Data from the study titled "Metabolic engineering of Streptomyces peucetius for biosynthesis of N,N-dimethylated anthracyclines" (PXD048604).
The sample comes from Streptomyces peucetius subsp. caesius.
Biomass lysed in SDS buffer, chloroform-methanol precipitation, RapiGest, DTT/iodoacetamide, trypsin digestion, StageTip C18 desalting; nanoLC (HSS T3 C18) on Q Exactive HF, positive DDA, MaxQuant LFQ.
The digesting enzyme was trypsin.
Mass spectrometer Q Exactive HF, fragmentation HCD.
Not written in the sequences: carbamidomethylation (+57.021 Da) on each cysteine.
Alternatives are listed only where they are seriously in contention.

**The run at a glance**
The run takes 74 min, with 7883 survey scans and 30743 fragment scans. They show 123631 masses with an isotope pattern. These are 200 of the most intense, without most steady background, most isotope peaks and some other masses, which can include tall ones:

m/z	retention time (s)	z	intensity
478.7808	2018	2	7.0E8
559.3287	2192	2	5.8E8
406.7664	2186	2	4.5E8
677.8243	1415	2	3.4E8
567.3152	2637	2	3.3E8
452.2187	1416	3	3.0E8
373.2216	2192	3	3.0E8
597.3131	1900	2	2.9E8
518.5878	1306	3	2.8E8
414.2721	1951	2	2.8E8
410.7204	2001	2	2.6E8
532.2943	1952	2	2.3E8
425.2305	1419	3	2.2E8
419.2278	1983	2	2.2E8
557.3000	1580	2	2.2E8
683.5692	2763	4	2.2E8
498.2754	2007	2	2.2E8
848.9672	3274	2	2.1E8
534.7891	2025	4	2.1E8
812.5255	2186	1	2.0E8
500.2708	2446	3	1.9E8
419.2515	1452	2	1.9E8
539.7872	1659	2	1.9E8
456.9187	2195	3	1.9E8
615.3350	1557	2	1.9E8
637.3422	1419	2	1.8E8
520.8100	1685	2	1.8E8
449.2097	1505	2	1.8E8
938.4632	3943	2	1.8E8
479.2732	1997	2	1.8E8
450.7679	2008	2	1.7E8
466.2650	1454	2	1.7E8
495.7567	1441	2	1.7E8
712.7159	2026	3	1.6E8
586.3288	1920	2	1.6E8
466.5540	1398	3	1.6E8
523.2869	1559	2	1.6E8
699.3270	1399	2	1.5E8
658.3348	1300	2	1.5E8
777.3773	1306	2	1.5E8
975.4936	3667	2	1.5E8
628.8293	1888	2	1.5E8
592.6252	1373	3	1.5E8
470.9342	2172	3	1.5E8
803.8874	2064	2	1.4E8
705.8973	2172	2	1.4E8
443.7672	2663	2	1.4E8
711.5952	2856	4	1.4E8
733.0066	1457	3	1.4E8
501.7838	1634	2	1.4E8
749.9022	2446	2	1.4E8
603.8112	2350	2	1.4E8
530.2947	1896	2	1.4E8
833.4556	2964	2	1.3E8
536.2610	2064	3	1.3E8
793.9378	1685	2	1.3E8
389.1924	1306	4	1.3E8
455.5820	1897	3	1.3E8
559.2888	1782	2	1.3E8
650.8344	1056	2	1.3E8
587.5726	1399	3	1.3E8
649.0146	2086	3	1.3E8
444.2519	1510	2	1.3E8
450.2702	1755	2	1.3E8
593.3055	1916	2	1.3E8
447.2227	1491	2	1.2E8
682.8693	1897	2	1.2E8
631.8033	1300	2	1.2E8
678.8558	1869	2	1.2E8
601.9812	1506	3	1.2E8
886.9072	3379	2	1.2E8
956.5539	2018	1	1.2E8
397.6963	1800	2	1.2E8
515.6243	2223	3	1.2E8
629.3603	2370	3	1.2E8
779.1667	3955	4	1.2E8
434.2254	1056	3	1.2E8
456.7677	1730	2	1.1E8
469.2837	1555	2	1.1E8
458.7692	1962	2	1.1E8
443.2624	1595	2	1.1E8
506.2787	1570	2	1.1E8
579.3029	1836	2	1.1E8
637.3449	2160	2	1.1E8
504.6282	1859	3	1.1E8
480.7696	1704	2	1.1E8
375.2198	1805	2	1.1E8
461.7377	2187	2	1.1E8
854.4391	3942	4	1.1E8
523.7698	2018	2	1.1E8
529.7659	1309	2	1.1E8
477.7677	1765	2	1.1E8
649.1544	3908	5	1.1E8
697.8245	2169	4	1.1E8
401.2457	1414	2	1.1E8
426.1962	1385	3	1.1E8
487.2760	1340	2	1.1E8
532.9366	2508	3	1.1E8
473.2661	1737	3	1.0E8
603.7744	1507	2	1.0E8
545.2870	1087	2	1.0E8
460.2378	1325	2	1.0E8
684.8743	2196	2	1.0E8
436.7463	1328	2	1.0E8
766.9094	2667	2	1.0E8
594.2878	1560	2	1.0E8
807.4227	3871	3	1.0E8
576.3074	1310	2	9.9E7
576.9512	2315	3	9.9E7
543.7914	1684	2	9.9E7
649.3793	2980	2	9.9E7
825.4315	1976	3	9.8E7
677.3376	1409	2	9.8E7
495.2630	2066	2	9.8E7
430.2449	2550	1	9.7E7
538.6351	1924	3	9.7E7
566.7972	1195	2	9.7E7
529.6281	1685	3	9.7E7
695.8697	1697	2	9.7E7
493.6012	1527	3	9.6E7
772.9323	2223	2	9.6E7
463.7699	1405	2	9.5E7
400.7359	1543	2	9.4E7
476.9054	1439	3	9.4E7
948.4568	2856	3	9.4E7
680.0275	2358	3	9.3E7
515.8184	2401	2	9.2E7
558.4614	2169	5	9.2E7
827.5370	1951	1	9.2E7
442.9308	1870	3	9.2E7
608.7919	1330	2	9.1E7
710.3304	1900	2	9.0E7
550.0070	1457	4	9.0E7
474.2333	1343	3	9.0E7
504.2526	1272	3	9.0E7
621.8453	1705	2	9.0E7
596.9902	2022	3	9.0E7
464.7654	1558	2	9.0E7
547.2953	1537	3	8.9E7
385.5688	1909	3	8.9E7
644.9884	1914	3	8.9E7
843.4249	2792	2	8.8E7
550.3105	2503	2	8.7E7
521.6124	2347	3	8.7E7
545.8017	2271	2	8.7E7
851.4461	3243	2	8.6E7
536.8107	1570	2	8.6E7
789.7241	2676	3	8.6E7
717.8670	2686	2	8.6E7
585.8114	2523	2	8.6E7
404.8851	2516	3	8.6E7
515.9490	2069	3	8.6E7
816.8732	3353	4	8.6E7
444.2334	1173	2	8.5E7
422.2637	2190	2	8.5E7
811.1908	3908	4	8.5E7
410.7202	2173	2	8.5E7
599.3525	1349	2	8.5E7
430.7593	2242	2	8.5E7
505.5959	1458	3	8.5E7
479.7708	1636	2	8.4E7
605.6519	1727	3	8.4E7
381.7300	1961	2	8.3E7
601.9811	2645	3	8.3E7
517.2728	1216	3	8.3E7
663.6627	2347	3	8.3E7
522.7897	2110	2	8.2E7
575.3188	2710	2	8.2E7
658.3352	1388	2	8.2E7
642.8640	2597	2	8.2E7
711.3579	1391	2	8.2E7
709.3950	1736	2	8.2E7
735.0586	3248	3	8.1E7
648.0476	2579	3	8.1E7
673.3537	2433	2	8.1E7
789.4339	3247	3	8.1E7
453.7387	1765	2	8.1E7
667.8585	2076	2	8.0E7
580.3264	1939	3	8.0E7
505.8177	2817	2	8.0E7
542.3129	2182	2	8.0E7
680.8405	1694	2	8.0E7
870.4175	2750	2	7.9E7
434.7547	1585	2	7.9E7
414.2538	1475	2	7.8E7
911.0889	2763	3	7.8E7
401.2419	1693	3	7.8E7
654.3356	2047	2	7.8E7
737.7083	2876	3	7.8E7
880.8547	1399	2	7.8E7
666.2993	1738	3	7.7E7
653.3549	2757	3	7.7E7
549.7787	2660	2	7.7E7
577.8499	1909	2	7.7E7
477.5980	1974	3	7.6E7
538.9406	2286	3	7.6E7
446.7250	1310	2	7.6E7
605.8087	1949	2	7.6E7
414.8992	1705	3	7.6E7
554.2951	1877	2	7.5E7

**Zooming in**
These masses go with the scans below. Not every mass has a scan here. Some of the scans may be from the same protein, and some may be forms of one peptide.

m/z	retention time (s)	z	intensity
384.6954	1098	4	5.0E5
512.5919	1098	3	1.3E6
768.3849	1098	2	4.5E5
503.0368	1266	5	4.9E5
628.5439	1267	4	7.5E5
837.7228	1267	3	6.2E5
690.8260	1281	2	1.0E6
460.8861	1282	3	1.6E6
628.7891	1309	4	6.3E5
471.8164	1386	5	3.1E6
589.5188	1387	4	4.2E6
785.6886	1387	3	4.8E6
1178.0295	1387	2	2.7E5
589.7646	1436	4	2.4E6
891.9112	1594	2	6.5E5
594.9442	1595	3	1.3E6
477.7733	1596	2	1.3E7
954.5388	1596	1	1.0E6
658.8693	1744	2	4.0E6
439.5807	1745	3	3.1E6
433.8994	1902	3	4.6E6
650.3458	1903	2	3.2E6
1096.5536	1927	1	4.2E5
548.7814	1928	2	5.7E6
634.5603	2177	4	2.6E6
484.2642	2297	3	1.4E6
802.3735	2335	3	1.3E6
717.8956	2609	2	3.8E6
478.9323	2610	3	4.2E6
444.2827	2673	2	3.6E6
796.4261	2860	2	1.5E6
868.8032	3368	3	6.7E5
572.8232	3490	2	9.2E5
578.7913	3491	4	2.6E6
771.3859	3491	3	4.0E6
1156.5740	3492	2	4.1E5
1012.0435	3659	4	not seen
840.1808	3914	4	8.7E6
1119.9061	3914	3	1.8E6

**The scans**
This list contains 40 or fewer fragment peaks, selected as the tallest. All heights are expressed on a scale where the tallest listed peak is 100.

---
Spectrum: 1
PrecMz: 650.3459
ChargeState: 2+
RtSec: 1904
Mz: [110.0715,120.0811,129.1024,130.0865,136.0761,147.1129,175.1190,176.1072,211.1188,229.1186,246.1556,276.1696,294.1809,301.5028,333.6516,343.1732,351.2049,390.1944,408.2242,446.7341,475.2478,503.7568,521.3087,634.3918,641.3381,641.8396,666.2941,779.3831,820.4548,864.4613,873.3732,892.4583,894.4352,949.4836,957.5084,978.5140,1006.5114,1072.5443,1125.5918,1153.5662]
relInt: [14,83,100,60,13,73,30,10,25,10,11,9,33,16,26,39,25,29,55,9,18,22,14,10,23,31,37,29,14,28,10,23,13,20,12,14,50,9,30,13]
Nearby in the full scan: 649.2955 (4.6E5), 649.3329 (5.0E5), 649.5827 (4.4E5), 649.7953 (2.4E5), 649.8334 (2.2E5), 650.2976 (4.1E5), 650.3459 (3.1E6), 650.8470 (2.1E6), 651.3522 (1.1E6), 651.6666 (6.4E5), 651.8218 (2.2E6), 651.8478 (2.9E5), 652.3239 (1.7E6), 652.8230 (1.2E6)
ID: ARDHGELLGGFK 99%
Annotation: 110.0715 (imm H) | 120.0811 (imm F) | 129.1024 (y1-H2O) | 130.0865 (y1-NH3) | 147.1129 (y1) | 211.1188 (b2-NH3) | 276.1696 (y2-H2O) | 294.1809 (y2) | 333.6516 (b6++) | 343.1732 (b3) | 351.2049 (y3) | 390.1944 (b7++) | 408.2242 (y4) | 446.7341 (b8++) | 475.2478 (b9++) | 503.7568 (b10++) | 521.3087 (y5) | 634.3918 (y6) | 641.3381 (parent-H2O++) | 641.8396 (parent-NH3++) | 666.2941 (b6) | 779.3831 (b7) | 820.4548 (y8) | 892.4583 (b8) | 949.4836 (b9) | 957.5084 (y9) | 978.5140 (a10) | 1006.5114 (b10) | 1072.5443 (y10) | 1153.5662 (b11)

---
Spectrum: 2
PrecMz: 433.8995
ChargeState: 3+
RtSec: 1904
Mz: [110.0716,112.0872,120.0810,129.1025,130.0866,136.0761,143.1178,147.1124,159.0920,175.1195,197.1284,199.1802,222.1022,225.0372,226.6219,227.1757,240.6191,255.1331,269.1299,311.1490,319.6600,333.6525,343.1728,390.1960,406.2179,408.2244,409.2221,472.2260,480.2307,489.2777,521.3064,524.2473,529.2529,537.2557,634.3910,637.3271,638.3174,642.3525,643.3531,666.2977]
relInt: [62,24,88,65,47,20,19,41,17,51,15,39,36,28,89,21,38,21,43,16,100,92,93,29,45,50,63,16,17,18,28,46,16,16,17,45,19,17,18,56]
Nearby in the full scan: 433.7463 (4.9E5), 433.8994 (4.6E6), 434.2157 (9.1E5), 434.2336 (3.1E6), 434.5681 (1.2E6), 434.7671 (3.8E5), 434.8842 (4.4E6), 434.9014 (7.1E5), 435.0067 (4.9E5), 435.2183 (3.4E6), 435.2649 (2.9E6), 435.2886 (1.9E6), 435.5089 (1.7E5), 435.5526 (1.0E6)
The same neutral mass as scan 1, in a different charge state and at about the same time. Shared peaks include that scan's b3, b6, b6++, b7++, y1, y4, y5 and y6.
ID: ARDHGELLGGFK 99%
Annotation: 110.0716 (imm H) | 112.0872 (imm R-NH3) | 120.0810 (imm F) | 129.1025 (y1-H2O) | 130.0866 (y1-NH3) | 147.1124 (y1) | 199.1802 (int(LL-CO)) | 227.1757 (int(LL)) | 240.6191 (b4++) | 269.1299 (b5++) | 333.6525 (b6++) | 343.1728 (b3) | 390.1960 (b7++) | 408.2244 (y4) | 480.2307 (b4) | 521.3064 (y5) | 537.2557 (b5) | 634.3910 (y6) | 666.2977 (b6)
Likely interfering peptide: RADWHLDYAR [z=3] - 175.1195 (y1) | 409.2221 (y3) | 524.2473 (y4) | 529.2529 (b4) | 637.3271 (y5)

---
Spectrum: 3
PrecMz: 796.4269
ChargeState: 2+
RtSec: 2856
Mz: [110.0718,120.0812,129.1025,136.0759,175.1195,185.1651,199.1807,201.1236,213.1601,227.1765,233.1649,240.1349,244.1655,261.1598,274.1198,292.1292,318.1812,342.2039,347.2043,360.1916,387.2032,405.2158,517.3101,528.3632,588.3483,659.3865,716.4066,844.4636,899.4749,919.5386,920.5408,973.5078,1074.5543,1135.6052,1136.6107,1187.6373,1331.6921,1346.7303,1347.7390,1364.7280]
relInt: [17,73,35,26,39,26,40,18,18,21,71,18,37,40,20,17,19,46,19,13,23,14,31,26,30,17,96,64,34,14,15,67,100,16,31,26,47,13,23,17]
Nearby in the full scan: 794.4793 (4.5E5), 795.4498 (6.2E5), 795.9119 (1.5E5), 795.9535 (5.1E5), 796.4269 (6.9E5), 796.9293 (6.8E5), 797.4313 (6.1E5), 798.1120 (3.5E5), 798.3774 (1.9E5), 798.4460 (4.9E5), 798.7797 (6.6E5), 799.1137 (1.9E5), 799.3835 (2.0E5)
ID: LFGSLTEQGAAGLTAR 99%
Annotation: 120.0812 (imm F) | 175.1195 (y1) | 201.1236 (int(SL)) | 233.1649 (a2) | 261.1598 (b2) | 274.1198 (int(FGS-H2O)) | 292.1292 (int(FGS)) | 318.1812 (b3) | 347.2043 (y3) | 387.2032 (b4-H2O) | 405.2158 (b4) | 517.3101 (y5) | 588.3483 (y6) | 659.3865 (y7) | 716.4066 (y8) | 844.4636 (y9) | 973.5078 (y10) | 1074.5543 (y11) | 1187.6373 (y12) | 1331.6921 (y14)

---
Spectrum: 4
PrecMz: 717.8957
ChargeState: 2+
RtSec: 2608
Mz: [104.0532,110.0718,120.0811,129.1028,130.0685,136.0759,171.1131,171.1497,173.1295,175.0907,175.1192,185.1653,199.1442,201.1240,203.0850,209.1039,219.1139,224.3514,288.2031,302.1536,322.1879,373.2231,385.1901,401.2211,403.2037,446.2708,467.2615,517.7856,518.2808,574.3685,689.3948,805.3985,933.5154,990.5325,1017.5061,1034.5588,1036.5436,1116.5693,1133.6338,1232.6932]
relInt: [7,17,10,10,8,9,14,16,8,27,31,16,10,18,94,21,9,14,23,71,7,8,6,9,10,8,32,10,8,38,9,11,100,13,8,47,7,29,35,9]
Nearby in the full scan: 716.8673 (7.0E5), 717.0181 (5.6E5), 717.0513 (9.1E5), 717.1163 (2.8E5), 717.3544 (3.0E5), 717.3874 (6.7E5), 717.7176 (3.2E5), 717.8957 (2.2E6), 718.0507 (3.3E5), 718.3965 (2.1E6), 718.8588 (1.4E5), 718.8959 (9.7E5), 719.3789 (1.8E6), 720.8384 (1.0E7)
ID: MAVVTPFDKSALR 99%
Annotation: 104.0532 (imm M) | 120.0811 (imm F) | 171.1131 (int(AV)) | 171.1497 (int(VV-CO)) | 173.1295 (int(VT-CO)) | 175.0907 (a2) | 175.1192 (y1) | 199.1442 (int(VV)) | 201.1240 (int(VT)) | 203.0850 (b2) | 288.2031 (y2) | 302.1536 (b3) | 401.2211 (b4) | 446.2708 (y4) | 467.2615 (y8++) | 517.7856 (y9++) | 574.3685 (y5) | 689.3948 (y6) | 933.5154 (y8) | 1034.5588 (y9) | 1133.6338 (y10) | 1232.6932 (y11)

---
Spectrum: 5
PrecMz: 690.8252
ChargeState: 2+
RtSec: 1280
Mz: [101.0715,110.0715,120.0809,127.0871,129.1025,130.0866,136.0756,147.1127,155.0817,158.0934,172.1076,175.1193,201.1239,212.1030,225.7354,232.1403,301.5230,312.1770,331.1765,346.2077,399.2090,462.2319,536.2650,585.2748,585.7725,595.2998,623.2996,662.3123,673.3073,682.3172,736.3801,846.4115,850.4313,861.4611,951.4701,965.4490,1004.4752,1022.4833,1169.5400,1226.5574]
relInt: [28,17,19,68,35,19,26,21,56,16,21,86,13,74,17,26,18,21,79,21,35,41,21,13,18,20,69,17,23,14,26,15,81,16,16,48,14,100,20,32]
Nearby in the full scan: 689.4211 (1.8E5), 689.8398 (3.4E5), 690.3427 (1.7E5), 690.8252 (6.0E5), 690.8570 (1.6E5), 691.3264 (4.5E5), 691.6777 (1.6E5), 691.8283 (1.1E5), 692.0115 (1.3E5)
ID: GPGFGN(deam)NISHSHR 95%
From: Large ribosomal subunit protein bL28 (rpmB, A0ABY6ICA8)
Annotation: 110.0715 (imm H) | 120.0809 (imm F) | 127.0871 (a2) | 155.0817 (b2) | 158.0934 (y1-NH3) | 175.1193 (y1) | 201.1239 (int(IS)) | 212.1030 (b3) | 312.1770 (y2) | 399.2090 (y3) | 536.2650 (y4) | 585.2748 (y10++) | 585.7725 (y10++ iso1) | 623.2996 (y5) | 662.3123 (y12++) | 682.3172 (parent-NH3++) | 736.3801 (y6) | 850.4313 (y7) | 965.4490 (y8) | 1004.4752 (y9-H2O) | 1022.4833 (y9) | 1169.5400 (y10) | 1226.5574 (y11)

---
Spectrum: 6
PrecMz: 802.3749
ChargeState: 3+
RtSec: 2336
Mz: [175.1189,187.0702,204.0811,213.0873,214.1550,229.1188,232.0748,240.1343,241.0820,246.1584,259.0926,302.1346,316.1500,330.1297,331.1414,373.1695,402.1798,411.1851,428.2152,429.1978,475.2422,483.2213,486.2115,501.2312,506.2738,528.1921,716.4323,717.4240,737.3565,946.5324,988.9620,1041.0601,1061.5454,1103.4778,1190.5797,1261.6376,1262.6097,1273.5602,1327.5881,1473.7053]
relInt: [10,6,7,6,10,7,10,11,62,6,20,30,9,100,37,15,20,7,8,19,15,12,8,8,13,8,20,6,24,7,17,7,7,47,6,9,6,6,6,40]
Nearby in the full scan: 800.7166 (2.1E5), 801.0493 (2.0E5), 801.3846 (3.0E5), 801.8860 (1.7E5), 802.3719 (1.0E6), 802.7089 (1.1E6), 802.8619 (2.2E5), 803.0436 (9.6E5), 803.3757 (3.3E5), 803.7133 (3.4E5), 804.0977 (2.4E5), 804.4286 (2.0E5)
ID: (ac)-TDAVGSIDMPDAEDETPESKKK 90%
Annotation: 187.0702 (int(DA)) | 213.0873 (int(PD)) | 229.1188 (int(ID)) | 241.0820 (b2-H2O) | 259.0926 (b2) | 302.1346 (a3) | 316.1500 (int(SID)) | 330.1297 (b3) | 373.1695 (int(GSID)) | 411.1851 (b4-H2O) | 429.1978 (b4) | 528.1921 (int(PDAED)) | 716.4323 (y6) | 737.3565 (y13++) | 946.5324 (y8) | 988.9620 (y18++) | 1061.5454 (y9) | 1190.5797 (y10) | 1261.6376 (y11) | 1473.7053 (y13)

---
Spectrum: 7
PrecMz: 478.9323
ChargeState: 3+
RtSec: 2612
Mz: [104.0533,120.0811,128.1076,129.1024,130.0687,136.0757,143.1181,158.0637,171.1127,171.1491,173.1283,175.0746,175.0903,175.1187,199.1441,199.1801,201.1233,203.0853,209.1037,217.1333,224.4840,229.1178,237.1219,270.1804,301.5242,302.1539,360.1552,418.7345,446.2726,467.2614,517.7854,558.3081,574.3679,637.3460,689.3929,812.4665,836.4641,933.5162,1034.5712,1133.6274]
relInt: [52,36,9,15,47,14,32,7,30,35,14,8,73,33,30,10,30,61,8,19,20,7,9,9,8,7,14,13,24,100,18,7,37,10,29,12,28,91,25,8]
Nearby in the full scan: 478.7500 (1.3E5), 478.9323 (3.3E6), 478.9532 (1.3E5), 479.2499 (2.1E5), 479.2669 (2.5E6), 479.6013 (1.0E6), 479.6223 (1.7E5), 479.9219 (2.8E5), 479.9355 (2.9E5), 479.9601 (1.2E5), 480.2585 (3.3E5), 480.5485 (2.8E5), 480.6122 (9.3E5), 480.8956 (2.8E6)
Same neutral mass as scan 4, in a different charge state and at about the same time. Shared peaks include scan 4's y4, y5, y6, y8, y8++, y9, y9++ and y10.
ID: MAVVTPFDKSALR 99%
Annotation: 104.0533 (imm M) | 120.0811 (imm F) | 143.1181 (int(AV-CO)) | 171.1127 (int(AV)) | 171.1491 (int(VV-CO)) | 173.1283 (int(VT-CO)) | 175.0903 (a2) | 175.1187 (y1) | 199.1441 (int(VV)) | 201.1233 (int(VT)) | 203.0853 (b2) | 270.1804 (int(AVV)) | 302.1539 (b3) | 360.1552 (int(PFD)) | 418.7345 (y7++) | 446.2726 (y4) | 467.2614 (y8++) | 517.7854 (y9++) | 574.3679 (y5) | 689.3929 (y6) | 836.4641 (y7) | 933.5162 (y8) | 1034.5712 (y9) | 1133.6274 (y10)

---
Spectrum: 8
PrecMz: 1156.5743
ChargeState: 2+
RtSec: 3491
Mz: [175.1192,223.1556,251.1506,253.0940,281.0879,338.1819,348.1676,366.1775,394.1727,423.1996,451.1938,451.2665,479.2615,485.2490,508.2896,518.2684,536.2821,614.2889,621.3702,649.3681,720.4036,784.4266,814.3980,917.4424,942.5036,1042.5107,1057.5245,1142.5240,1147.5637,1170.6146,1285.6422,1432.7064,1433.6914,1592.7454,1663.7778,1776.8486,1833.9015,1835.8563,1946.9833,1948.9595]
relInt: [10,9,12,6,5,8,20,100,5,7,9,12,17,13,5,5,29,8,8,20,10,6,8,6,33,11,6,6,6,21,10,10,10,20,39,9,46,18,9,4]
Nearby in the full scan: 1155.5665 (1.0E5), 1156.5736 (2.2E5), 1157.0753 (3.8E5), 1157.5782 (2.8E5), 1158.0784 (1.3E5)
ID: IDHIGIACFDLDKTVEFYR 99%
Annotation: 175.1192 (y1) | 223.1556 (int(HI-CO)) | 251.1506 (int(HI)) | 253.0940 (int(DH)) | 338.1819 (y2) | 348.1676 (b3-H2O) | 366.1775 (b3) | 423.1996 (int(DHIG)) | 451.2665 (a4) | 479.2615 (b4) | 485.2490 (y3) | 508.2896 (a5) | 518.2684 (b5-H2O) | 536.2821 (b5) | 614.2889 (y4) | 621.3702 (a6) | 649.3681 (b6) | 720.4036 (b7) | 814.3980 (y6) | 917.4424 (y15++) | 942.5036 (y7) | 1042.5107 (y17++) | 1057.5245 (y8) | 1142.5240 (b10) | 1147.5637 (parent-H2O++) | 1170.6146 (y9) | 1285.6422 (y10) | 1432.7064 (y11) | 1592.7454 (y12) | 1663.7778 (y13) | 1776.8486 (y14) | 1833.9015 (y15) | 1946.9833 (y16)

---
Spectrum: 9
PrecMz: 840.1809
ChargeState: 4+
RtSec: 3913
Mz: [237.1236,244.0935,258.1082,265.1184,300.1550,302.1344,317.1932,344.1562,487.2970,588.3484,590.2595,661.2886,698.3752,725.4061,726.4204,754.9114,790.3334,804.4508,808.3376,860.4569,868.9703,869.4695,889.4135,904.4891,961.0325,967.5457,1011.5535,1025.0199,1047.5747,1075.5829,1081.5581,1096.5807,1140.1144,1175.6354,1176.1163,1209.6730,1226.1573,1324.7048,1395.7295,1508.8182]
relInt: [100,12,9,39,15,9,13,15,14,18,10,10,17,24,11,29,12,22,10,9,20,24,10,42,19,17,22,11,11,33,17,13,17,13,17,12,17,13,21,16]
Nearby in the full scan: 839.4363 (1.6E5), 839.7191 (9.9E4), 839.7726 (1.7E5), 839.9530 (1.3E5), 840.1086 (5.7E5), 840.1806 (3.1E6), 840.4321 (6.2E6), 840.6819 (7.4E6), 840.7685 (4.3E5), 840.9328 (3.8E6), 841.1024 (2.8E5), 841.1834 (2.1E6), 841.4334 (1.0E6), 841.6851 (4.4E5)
ID: TYTGGQAEVTAEGATLAEVIADLEKNHTGIAAR 99%
Annotation: 237.1236 (a2) | 258.1082 (int(AEG)) | 265.1184 (b2) | 300.1550 (int(AEV)) | 302.1344 (int(TAE)) | 317.1932 (y3) | 344.1562 (int(TGGQ)) | 487.2970 (y5) | 588.3484 (y6) | 590.2595 (b6-H2O) | 661.2886 (b7-H2O) | 698.3752 (y13++) | 725.4061 (y7) | 754.9114 (y14++) | 790.3334 (b8-H2O) | 804.4508 (y15++) | 808.3376 (b8) | 860.4569 (y16-NH3++) | 868.9703 (y16++) | 869.4695 (y16++ iso1) | 889.4135 (b9-H2O) | 904.4891 (y17++) | 961.0325 (y18++) | 967.5457 (y9) | 1011.5535 (y19++) | 1075.5829 (y21++) | 1096.5807 (y10) | 1140.1144 (y22++) | 1175.6354 (y23++) | 1209.6730 (y11) | 1226.1573 (y24++) | 1324.7048 (y12) | 1395.7295 (y13) | 1508.8182 (y14)

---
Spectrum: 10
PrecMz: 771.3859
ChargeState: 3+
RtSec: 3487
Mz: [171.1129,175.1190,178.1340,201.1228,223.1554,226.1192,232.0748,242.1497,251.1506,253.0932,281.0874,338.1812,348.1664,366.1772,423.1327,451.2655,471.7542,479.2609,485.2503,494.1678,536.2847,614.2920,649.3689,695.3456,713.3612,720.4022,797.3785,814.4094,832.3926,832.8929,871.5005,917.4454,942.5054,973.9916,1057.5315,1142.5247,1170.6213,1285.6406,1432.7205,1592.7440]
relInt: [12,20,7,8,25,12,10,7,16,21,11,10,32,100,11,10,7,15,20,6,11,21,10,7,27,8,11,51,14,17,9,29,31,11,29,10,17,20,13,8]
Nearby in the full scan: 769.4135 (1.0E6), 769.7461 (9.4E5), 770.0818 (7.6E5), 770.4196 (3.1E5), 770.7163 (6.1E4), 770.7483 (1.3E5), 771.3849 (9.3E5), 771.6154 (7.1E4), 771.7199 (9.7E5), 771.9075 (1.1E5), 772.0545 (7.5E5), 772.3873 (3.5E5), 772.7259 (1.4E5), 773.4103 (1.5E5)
Same neutral mass as scan 8, at another charge and at about the same time. The peaks in common include that scan's y6, y7, y8, y9, y10, y11, y12 and y15++.
ID: IDHIGIACFDLDKTVEFYR 99%
Annotation: 171.1129 (int(IG)) | 175.1190 (y1) | 201.1228 (a2) | 223.1554 (int(HI-CO)) | 232.0748 (int(AC)) | 242.1497 (int(GIA)) | 251.1506 (int(HI)) | 253.0932 (int(DH)) | 338.1812 (y2) | 348.1664 (b3-H2O) | 366.1772 (b3) | 423.1327 (int(CFD)) | 451.2655 (a4) | 471.7542 (y7++) | 479.2609 (b4) | 485.2503 (y3) | 494.1678 (int(ACFD)) | 536.2847 (b5) | 614.2920 (y4) | 649.3689 (b6) | 695.3456 (y5-H2O) | 713.3612 (y5) | 720.4022 (b7) | 797.3785 (y6-NH3) | 814.4094 (y6) | 832.3926 (y13++) | 832.8929 (y13++ iso1) | 917.4454 (y15++) | 942.5054 (y7) | 973.9916 (y16++) | 1057.5315 (y8) | 1142.5247 (b10) | 1170.6213 (y9) | 1285.6406 (y10) | 1432.7205 (y11) | 1592.7440 (y12)

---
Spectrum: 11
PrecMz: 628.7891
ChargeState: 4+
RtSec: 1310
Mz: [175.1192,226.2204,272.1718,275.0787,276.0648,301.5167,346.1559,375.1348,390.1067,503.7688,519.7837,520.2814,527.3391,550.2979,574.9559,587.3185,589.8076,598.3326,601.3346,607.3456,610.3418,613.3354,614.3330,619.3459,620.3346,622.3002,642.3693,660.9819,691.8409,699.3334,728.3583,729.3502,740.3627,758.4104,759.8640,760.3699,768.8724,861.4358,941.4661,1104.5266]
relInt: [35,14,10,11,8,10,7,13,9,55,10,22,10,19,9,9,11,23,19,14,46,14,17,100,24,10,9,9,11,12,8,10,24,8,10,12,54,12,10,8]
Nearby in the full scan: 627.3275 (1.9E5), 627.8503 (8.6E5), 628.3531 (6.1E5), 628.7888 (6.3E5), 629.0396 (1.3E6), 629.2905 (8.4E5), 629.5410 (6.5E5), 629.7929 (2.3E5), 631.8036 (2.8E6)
ID: AANCDVCGKGPGFGN(deam)NISHSHRR 80%; else AANCDVCGKGPGFGNN(deam)ISHSHRR 5%
From: Large ribosomal subunit protein bL28 (rpmB, A0ABY6ICA8)
Annotation, assuming the first: 175.1192 (y1) | 346.1559 (int(CGK)) | 375.1348 (int(CDV)) | 390.1067 (int(NCD)) | 503.7688 (y8++) | 660.9819 (y18+++) | 691.8409 (y12++) | 699.3334 (y19+++) | 740.3627 (y13++) | 759.8640 (y14-H2O++) | 760.3699 (y14-NH3++) | 768.8724 (y14++) | 861.4358 (y16++) | 941.4661 (y17++) | 1104.5266 (y9-NH3)

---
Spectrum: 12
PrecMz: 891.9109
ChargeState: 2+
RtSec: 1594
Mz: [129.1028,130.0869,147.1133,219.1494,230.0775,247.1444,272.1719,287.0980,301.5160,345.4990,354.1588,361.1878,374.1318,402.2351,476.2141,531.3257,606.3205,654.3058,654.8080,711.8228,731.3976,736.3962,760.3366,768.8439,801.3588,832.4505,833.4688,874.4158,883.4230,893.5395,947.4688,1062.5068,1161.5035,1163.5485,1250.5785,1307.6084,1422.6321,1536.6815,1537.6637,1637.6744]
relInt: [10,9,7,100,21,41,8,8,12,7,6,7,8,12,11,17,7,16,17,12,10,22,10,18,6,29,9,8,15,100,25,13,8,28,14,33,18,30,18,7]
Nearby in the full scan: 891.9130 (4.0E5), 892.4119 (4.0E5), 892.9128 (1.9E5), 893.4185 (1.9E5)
ID: FVNDGSTDDTAERLDK 99%
Annotation: 129.1028 (y1-H2O) | 130.0869 (y1-NH3) | 147.1133 (y1) | 219.1494 (a2) | 230.0775 (int(ND)) | 247.1444 (b2) | 287.0980 (int(NDG)) | 361.1878 (b3) | 374.1318 (int(NDGS)) | 476.2141 (b4) | 531.3257 (y4) | 654.3058 (y12++) | 654.8080 (y12++ iso1) | 711.8228 (y13++) | 731.3976 (y6) | 760.3366 (y14-NH3++) | 768.8439 (y14++) | 832.4505 (y7) | 947.4688 (y8) | 1062.5068 (y9) | 1163.5485 (y10) | 1250.5785 (y11) | 1307.6084 (y12) | 1422.6321 (y13) | 1536.6815 (y14)

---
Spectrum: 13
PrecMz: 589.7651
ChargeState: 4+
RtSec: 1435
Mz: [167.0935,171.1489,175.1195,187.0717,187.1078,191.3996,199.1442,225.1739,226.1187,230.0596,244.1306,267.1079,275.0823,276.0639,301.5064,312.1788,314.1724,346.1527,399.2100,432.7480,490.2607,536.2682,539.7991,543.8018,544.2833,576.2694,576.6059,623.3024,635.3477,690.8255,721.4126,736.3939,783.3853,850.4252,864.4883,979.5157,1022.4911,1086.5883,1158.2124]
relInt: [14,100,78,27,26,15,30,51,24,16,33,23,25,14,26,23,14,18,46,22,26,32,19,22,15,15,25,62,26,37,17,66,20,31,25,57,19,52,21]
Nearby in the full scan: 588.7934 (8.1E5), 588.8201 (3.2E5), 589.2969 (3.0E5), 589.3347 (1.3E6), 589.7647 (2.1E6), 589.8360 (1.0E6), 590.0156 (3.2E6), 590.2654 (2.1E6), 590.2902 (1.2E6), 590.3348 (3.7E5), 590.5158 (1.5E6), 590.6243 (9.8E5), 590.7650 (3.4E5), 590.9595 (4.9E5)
Compared with scan 5, the neutral mass is about 975.40 Da heavier. Recurring here: scan 5's y1, y2, y3, y4, y5, y6, y7 and y9.
ID: AANCDVCGKGPGFGN(deam)NISHSHR 55%; else AANCDVCGKGPGFGNN(deam)ISHSHR 35%
From: Large ribosomal subunit protein bL28 (rpmB, A0ABY6ICA8)
Annotation, assuming the first: 175.1195 (y1) | 312.1788 (y2) | 346.1527 (int(CGK)) | 399.2100 (y3) | 536.2682 (y4) | 576.2694 (y10-H2O++) | 623.3024 (y5) | 690.8255 (y13++) | 736.3939 (y6) | 783.3853 (y15++) | 850.4252 (y7) | 1022.4911 (y9)

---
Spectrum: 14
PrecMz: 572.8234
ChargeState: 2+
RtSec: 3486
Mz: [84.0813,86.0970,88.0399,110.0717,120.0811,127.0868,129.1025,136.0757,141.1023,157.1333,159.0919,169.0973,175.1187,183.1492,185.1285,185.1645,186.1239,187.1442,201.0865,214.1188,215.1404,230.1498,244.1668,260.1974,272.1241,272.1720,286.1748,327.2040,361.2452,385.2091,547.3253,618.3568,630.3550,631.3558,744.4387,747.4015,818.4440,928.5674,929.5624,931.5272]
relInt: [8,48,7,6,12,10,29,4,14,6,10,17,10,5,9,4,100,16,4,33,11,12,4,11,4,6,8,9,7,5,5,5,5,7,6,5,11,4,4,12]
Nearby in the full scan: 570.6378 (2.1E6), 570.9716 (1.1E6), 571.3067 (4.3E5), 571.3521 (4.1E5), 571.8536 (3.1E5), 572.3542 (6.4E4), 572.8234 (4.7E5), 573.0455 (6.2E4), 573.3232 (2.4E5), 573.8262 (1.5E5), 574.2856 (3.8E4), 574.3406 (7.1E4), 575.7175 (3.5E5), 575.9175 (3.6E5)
ID: NVLAEAWTKL 99%
Annotation: 84.0813 (imm K-NH3) | 86.0970 (imm L/I) | 157.1333 (int(LA-CO)) | 159.0919 (imm W) | 185.1285 (int(LA)) | 186.1239 (a2) | 201.0865 (int(AE)) | 214.1188 (b2) | 230.1498 (int(TK)) | 260.1974 (y2) | 272.1241 (int(AEA)) | 327.2040 (b3) | 361.2452 (y3) | 385.2091 (int(LAEA)) | 547.3253 (y4) | 618.3568 (y5) | 747.4015 (y6) | 818.4440 (y7) | 931.5272 (y8)

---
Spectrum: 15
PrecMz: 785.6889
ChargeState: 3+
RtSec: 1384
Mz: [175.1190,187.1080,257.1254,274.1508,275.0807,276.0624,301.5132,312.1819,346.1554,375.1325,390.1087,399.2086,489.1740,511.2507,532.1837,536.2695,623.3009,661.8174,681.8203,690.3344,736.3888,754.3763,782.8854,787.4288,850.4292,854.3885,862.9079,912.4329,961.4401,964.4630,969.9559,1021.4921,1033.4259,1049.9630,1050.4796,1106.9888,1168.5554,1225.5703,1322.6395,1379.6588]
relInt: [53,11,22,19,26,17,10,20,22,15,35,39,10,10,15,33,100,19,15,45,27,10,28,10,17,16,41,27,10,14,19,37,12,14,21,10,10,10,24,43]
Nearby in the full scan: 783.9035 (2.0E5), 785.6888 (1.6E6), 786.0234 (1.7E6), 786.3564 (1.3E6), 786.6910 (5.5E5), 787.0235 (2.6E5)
Compared with scan 5, the neutral mass is about 974.41 Da heavier. The peaks in common include scan 5's y1, y2, y3, y4, y5, y6 and y7.
ID: AANCDVCGKGPGFGNNISHSHR 99%
From: Large ribosomal subunit protein bL28 (rpmB, A0ABY6ICA8)
Annotation: 175.1190 (y1) | 257.1254 (b3) | 275.0807 (int(NC)) | 312.1819 (y2) | 346.1554 (int(CGK)) | 375.1325 (int(CDV)) | 390.1087 (int(NCD)) | 399.2086 (y3) | 489.1740 (int(NCDV)) | 511.2507 (y9++) | 532.1837 (b5) | 536.2695 (y4) | 623.3009 (y5) | 661.8174 (y12++) | 681.8203 (y13-NH3++) | 690.3344 (y13++) | 736.3888 (y6) | 754.3763 (y14++) | 782.8854 (y15++) | 850.4292 (y7) | 854.3885 (y16-NH3++) | 862.9079 (y16++) | 912.4329 (y17++) | 961.4401 (y18-NH3++) | 964.4630 (y8) | 969.9559 (y18++) | 1021.4921 (y9) | 1033.4259 (b10) | 1049.9630 (y19++) | 1106.9888 (y20++) | 1168.5554 (y10) | 1225.5703 (y11) | 1322.6395 (y12) | 1379.6588 (y13)

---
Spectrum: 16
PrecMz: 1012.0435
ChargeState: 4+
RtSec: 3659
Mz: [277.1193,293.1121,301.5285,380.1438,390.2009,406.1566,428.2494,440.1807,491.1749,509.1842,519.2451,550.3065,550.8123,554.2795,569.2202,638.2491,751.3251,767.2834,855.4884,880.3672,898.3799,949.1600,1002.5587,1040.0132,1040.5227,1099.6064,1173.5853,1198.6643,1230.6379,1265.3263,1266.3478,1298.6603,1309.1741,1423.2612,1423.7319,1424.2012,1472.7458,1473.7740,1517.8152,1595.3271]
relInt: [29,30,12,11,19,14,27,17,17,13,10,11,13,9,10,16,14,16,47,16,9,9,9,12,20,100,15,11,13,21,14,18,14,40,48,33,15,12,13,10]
ID: no confident match

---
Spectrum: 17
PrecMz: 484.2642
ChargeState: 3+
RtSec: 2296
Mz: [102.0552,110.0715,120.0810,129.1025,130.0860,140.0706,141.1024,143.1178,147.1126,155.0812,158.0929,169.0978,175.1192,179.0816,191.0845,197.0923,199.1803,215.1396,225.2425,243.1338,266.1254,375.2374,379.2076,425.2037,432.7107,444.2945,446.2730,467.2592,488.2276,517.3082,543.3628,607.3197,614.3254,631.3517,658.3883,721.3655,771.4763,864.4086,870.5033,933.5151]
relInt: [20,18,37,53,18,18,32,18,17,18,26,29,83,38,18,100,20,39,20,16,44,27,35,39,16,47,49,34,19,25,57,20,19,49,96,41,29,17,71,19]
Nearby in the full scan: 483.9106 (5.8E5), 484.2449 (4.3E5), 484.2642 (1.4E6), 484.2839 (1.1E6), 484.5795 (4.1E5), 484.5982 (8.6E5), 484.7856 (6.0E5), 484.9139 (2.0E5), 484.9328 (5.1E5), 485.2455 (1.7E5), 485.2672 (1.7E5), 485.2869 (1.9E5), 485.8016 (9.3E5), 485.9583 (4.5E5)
Relative to scan 4, this peptide measures about 15.99 Da heavier. Shared peaks include that scan's y1, y4, y8 and y8++.
ID: M(ox)AVVTPFDKSALR 90%
Annotation: 120.0810 (imm F) | 155.0812 (b2-CH4SO) | 158.0929 (y1-NH3) | 175.1192 (y1) | 191.0845 (a2) | 446.2730 (y4) | 467.2592 (y8++) | 933.5151 (y8)

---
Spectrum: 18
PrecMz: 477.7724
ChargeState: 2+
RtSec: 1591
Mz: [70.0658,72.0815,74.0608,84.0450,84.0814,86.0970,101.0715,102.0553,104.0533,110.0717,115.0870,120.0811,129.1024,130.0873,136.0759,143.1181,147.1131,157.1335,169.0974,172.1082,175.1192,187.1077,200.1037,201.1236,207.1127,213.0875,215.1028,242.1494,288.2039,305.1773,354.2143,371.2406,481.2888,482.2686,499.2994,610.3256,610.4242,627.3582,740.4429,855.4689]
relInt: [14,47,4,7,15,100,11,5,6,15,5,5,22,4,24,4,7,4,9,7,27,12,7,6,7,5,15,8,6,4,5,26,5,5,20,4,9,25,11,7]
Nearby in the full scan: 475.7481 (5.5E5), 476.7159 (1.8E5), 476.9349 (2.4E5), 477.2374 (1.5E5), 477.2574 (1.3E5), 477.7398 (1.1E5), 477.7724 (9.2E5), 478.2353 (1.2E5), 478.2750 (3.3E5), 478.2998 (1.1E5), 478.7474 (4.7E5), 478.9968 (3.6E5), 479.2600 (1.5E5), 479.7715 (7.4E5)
ID: VDIQQPVR 99%
Annotation: 70.0658 (imm P) | 72.0815 (imm V) | 84.0450 (imm Q-NH3) | 86.0970 (imm L/I) | 101.0715 (imm Q) | 175.1192 (y1) | 187.1077 (a2) | 215.1028 (b2) | 242.1494 (int(IQ)) | 354.2143 (y3-NH3) | 371.2406 (y3) | 481.2888 (y4-H2O) | 482.2686 (y4-NH3) | 499.2994 (y4) | 610.3256 (y5-NH3) | 627.3582 (y5) | 740.4429 (y6) | 855.4689 (y7)

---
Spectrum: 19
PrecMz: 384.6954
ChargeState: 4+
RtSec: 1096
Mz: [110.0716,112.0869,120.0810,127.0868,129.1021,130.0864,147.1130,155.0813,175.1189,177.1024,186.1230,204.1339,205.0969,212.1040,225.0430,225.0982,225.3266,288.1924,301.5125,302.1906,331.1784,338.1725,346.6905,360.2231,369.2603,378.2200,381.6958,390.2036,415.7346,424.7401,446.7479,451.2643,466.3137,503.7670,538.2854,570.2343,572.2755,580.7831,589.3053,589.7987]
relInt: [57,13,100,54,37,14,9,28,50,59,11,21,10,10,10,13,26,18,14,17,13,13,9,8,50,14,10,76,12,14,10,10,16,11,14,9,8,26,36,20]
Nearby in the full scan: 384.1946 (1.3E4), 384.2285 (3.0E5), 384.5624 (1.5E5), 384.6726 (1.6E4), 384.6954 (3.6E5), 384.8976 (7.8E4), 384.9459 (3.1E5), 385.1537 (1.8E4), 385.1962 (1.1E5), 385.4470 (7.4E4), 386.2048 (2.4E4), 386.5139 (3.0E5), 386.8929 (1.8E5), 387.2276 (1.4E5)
Against scan 5, the neutral mass is about 155.12 Da heavier. Shared peaks include scan 5's b2, b3 and y1.
ID: GPGFGNNISHSHRR 99%
From: Large ribosomal subunit protein bL28 (rpmB, A0ABY6ICA8)
Annotation: 110.0716 (imm H) | 112.0869 (imm R-NH3) | 120.0810 (imm F) | 127.0868 (a2) | 155.0813 (b2) | 175.1189 (y1) | 177.1024 (int(GF-CO)) | 205.0969 (int(GF)) | 212.1040 (b3) | 225.0982 (int(SH)) | 338.1725 (y5-NH3++) | 346.6905 (y5++) | 381.6958 (y6-NH3++) | 390.2036 (y6++) | 446.7479 (y7++) | 503.7670 (y8++) | 538.2854 (y4-NH3) | 580.7831 (y10-NH3++) | 589.3053 (y10++)

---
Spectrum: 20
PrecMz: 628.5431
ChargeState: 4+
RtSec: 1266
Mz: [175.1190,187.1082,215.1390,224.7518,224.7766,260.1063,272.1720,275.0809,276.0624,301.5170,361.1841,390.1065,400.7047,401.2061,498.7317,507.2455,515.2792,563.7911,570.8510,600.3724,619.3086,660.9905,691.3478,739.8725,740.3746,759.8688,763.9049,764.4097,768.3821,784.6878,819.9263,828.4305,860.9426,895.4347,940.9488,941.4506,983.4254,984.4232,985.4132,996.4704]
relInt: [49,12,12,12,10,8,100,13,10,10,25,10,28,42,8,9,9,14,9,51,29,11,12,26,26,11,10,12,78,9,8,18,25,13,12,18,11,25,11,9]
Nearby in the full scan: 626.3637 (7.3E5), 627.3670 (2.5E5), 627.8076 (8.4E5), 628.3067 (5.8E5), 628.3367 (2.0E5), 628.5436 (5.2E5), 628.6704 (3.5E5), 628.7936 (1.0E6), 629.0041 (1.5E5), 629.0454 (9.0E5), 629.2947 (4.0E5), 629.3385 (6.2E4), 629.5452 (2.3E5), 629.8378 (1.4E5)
Against scan 15, this peptide measures about 156.10 Da heavier. Shared peaks include scan 15's y1. Moved by the same mass, divided by the ion's charge: scan 15's y12++ to 739.8725 (y13++ here), y13++ to 768.3821 (y14++ here), y15++ to 860.9426 (y16++ here), y16++ to 940.9488 (y17++ here).
ID: AANCDVCGKGPGFGNNISHSHRR 90%
From: Large ribosomal subunit protein bL28 (rpmB, A0ABY6ICA8)
Annotation: 175.1190 (y1) | 390.1065 (int(NCD)) | 691.3478 (y12++) | 739.8725 (y13++) | 740.3746 (y13++ iso1) | 759.8688 (y14-NH3++) | 768.3821 (y14++) | 860.9426 (y16++) | 940.9488 (y17++) | 941.4506 (y17++ iso1)

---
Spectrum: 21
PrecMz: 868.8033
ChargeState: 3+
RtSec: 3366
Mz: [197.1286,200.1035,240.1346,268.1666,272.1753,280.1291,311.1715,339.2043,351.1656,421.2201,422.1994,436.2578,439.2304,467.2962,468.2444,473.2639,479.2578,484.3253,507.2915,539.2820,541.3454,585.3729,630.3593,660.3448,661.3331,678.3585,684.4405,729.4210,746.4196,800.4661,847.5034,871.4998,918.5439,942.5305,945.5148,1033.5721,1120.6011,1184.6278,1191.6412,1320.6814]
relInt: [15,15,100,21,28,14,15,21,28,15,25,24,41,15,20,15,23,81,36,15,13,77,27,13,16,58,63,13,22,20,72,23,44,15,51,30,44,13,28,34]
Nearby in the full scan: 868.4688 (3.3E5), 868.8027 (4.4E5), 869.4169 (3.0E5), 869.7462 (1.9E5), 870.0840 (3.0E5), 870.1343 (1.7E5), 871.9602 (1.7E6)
ID: unidentified

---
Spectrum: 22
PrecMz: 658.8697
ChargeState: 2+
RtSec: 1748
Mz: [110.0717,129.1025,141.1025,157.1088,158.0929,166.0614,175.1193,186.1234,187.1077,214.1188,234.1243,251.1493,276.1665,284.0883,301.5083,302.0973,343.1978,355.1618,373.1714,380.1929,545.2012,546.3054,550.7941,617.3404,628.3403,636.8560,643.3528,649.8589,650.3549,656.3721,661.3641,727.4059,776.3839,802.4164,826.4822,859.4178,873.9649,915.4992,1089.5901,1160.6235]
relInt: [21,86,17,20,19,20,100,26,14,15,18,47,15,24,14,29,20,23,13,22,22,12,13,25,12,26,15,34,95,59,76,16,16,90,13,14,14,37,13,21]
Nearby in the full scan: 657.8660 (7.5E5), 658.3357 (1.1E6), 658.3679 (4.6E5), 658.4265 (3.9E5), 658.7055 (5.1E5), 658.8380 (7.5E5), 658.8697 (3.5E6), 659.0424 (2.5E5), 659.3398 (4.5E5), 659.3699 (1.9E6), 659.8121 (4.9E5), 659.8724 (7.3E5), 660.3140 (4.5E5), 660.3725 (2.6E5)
ID: RATLVDAVNTTR 99%
Annotation: 157.1088 (y1-H2O) | 158.0929 (y1-NH3) | 175.1193 (y1) | 186.1234 (int(VN-CO)) | 214.1188 (int(VN)) | 276.1665 (y2) | 643.3528 (y6-H2O) | 649.8589 (parent-H2O++) | 650.3549 (parent-NH3++) | 656.3721 (b6) | 661.3641 (y6) | 727.4059 (b7) | 776.3839 (y7) | 826.4822 (b8) | 1089.5901 (y10) | 1160.6235 (y11)

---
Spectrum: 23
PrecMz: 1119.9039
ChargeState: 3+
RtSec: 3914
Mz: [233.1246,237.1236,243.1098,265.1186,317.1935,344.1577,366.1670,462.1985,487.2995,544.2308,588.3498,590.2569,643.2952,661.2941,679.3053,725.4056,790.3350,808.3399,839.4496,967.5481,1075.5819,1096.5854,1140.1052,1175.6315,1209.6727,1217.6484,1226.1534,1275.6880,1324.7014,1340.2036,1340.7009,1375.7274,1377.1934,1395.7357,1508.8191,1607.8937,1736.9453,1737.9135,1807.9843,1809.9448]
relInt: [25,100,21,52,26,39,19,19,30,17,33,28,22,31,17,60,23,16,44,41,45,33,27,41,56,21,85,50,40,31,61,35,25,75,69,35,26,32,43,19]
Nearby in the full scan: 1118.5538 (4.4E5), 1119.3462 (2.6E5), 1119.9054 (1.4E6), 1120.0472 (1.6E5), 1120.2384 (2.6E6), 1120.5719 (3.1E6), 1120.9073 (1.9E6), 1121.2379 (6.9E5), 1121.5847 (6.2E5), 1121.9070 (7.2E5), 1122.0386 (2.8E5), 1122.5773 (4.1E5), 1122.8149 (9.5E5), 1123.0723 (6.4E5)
The same neutral mass as scan 9, at another charge and at about the same time. Recurring here: scan 9's y11, y12, y13, y14, y21++, y22++, y23++ and y24++.
ID: TYTGGQAEVTAEGATLAEVIADLEKNHTGIAAR 99%
Annotation: 237.1236 (a2) | 243.1098 (int(GGQ)) | 265.1186 (b2) | 317.1935 (y3) | 344.1577 (int(TGGQ)) | 366.1670 (b3) | 462.1985 (b5-H2O) | 487.2995 (y5) | 588.3498 (y6) | 590.2569 (b6-H2O) | 661.2941 (b7-H2O) | 679.3053 (b7) | 725.4056 (y7) | 790.3350 (b8-H2O) | 808.3399 (b8) | 839.4496 (y8) | 967.5481 (y9) | 1075.5819 (y21++) | 1096.5854 (y10) | 1140.1052 (y22++) | 1175.6315 (y23++) | 1209.6727 (y11) | 1226.1534 (y24++) | 1275.6880 (y25++) | 1324.7014 (y12) | 1340.2036 (y26++) | 1340.7009 (y26++ iso1) | 1375.7274 (y27++) | 1395.7357 (y13) | 1508.8191 (y14) | 1607.8937 (y15) | 1736.9453 (y16) | 1807.9843 (y17)

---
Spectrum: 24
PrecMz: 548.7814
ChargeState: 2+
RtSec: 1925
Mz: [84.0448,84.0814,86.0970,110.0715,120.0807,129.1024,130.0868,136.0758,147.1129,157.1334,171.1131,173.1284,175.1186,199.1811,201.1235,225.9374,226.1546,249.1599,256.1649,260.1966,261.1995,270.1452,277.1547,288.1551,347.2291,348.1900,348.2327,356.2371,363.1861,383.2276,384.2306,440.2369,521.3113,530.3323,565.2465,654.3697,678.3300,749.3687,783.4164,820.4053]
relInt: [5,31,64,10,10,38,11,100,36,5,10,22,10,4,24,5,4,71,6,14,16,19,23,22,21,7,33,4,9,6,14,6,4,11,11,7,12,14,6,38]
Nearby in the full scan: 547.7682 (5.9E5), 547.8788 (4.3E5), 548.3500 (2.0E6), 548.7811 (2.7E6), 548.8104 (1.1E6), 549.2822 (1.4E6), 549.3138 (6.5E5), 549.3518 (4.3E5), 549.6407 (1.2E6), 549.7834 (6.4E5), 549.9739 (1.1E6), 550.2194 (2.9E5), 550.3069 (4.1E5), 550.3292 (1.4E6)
ID: YLAALSDSEK 99%
Annotation: 84.0448 (imm E-H2O) | 84.0814 (imm K-NH3) | 86.0970 (imm L/I) | 129.1024 (y1-H2O) | 130.0868 (y1-NH3) | 136.0758 (imm Y) | 147.1129 (y1) | 173.1284 (int(LS-CO)) | 201.1235 (int(LS)) | 249.1599 (a2) | 256.1649 (int(LAA)) | 277.1547 (b2) | 348.1900 (b3) | 363.1861 (y3) | 565.2465 (y5) | 678.3300 (y6) | 749.3687 (y7) | 820.4053 (y8)

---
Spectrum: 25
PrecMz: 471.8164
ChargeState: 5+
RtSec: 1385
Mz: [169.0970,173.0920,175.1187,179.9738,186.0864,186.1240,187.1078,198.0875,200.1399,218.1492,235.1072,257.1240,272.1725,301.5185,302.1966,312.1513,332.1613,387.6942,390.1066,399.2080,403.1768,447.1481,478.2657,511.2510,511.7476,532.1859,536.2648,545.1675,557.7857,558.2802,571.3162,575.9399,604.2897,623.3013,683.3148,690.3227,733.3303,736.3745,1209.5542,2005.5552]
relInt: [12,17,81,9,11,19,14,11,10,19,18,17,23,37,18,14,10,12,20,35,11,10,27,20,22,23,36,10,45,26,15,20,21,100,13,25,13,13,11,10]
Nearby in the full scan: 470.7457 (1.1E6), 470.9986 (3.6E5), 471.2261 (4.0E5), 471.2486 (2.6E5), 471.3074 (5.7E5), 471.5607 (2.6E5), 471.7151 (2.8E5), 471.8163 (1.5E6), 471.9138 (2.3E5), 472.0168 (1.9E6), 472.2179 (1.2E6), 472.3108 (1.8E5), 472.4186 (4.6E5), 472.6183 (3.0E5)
Same neutral mass as scan 15, at another charge and at about the same time. Recurring here: that scan's b5, y1, y3, y4, y5, y6, y9++ and y13++.
ID: AANCDVCGKGPGFGNNISHSHR 90%
From: Large ribosomal subunit protein bL28 (rpmB, A0ABY6ICA8)
Annotation: 175.1187 (y1) | 186.0864 (int(AN)) | 186.1240 (int(GK)) | 257.1240 (b3) | 312.1513 (y5++) | 390.1066 (int(NCD)) | 399.2080 (y3) | 403.1768 (int(CGKG)) | 511.2510 (y9++) | 532.1859 (b5) | 536.2648 (y4) | 604.2897 (y11-H2O++) | 623.3013 (y5) | 690.3227 (y13++) | 736.3745 (y6)

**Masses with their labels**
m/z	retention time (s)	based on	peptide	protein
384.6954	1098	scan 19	GPGFGNNISHSHRR	rpmB
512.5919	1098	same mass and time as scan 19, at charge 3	GPGFGNNISHSHRR	rpmB
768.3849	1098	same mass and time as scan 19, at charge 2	GPGFGNNISHSHRR	rpmB
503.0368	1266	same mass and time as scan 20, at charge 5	AANCDVCGKGPGFGNNISHSHRR	rpmB
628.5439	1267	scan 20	AANCDVCGKGPGFGNNISHSHRR	rpmB
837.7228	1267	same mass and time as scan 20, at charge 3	AANCDVCGKGPGFGNNISHSHRR	rpmB
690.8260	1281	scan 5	GPGFGN(deam)NISHSHR	rpmB
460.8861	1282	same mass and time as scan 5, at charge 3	GPGFGN(deam)NISHSHR	rpmB
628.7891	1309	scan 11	AANCDVCGKGPGFGN(deam)NISHSHRR (site uncertain)	rpmB
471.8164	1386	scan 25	AANCDVCGKGPGFGNNISHSHR	rpmB
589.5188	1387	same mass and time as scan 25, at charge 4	AANCDVCGKGPGFGNNISHSHR	rpmB
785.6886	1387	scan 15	AANCDVCGKGPGFGNNISHSHR	rpmB
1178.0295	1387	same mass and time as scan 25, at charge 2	AANCDVCGKGPGFGNNISHSHR	rpmB
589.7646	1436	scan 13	AANCDVCGKGPGFGN(deam)NISHSHR (site uncertain)	rpmB
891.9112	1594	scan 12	FVNDGSTDDTAERLDK	-
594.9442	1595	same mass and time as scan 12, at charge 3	FVNDGSTDDTAERLDK	-
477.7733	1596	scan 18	VDIQQPVR	-
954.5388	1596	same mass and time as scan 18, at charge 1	VDIQQPVR	-
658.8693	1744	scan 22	RATLVDAVNTTR	-
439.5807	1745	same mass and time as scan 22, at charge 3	RATLVDAVNTTR	-
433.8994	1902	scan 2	ARDHGELLGGFK	-
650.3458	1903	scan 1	ARDHGELLGGFK	-
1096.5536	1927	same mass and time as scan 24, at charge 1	YLAALSDSEK	-
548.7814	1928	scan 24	YLAALSDSEK	-
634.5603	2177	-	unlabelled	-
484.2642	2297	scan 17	M(ox)AVVTPFDKSALR	-
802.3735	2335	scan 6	(ac)-TDAVGSIDMPDAEDETPESKKK	-
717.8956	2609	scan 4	MAVVTPFDKSALR	-
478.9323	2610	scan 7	MAVVTPFDKSALR	-
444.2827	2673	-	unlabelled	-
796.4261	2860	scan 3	LFGSLTEQGAAGLTAR	-
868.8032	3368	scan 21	unlabelled	-
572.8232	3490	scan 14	NVLAEAWTKL	-
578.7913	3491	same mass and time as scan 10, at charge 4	IDHIGIACFDLDKTVEFYR	-
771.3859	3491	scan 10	IDHIGIACFDLDKTVEFYR	-
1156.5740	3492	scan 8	IDHIGIACFDLDKTVEFYR	-
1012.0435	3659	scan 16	unlabelled	-
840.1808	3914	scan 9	TYTGGQAEVTAEGATLAEVIADLEKNHTGIAAR	-
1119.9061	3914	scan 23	TYTGGQAEVTAEGATLAEVIADLEKNHTGIAAR	-

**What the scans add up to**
- Scans 5, 11, 13, 15, 19, 20 and 25: 4 peptides of Large ribosomal subunit protein bL28 (rpmB, A0ABY6ICA8). These scans cover residues 2-24 of its 61 residues.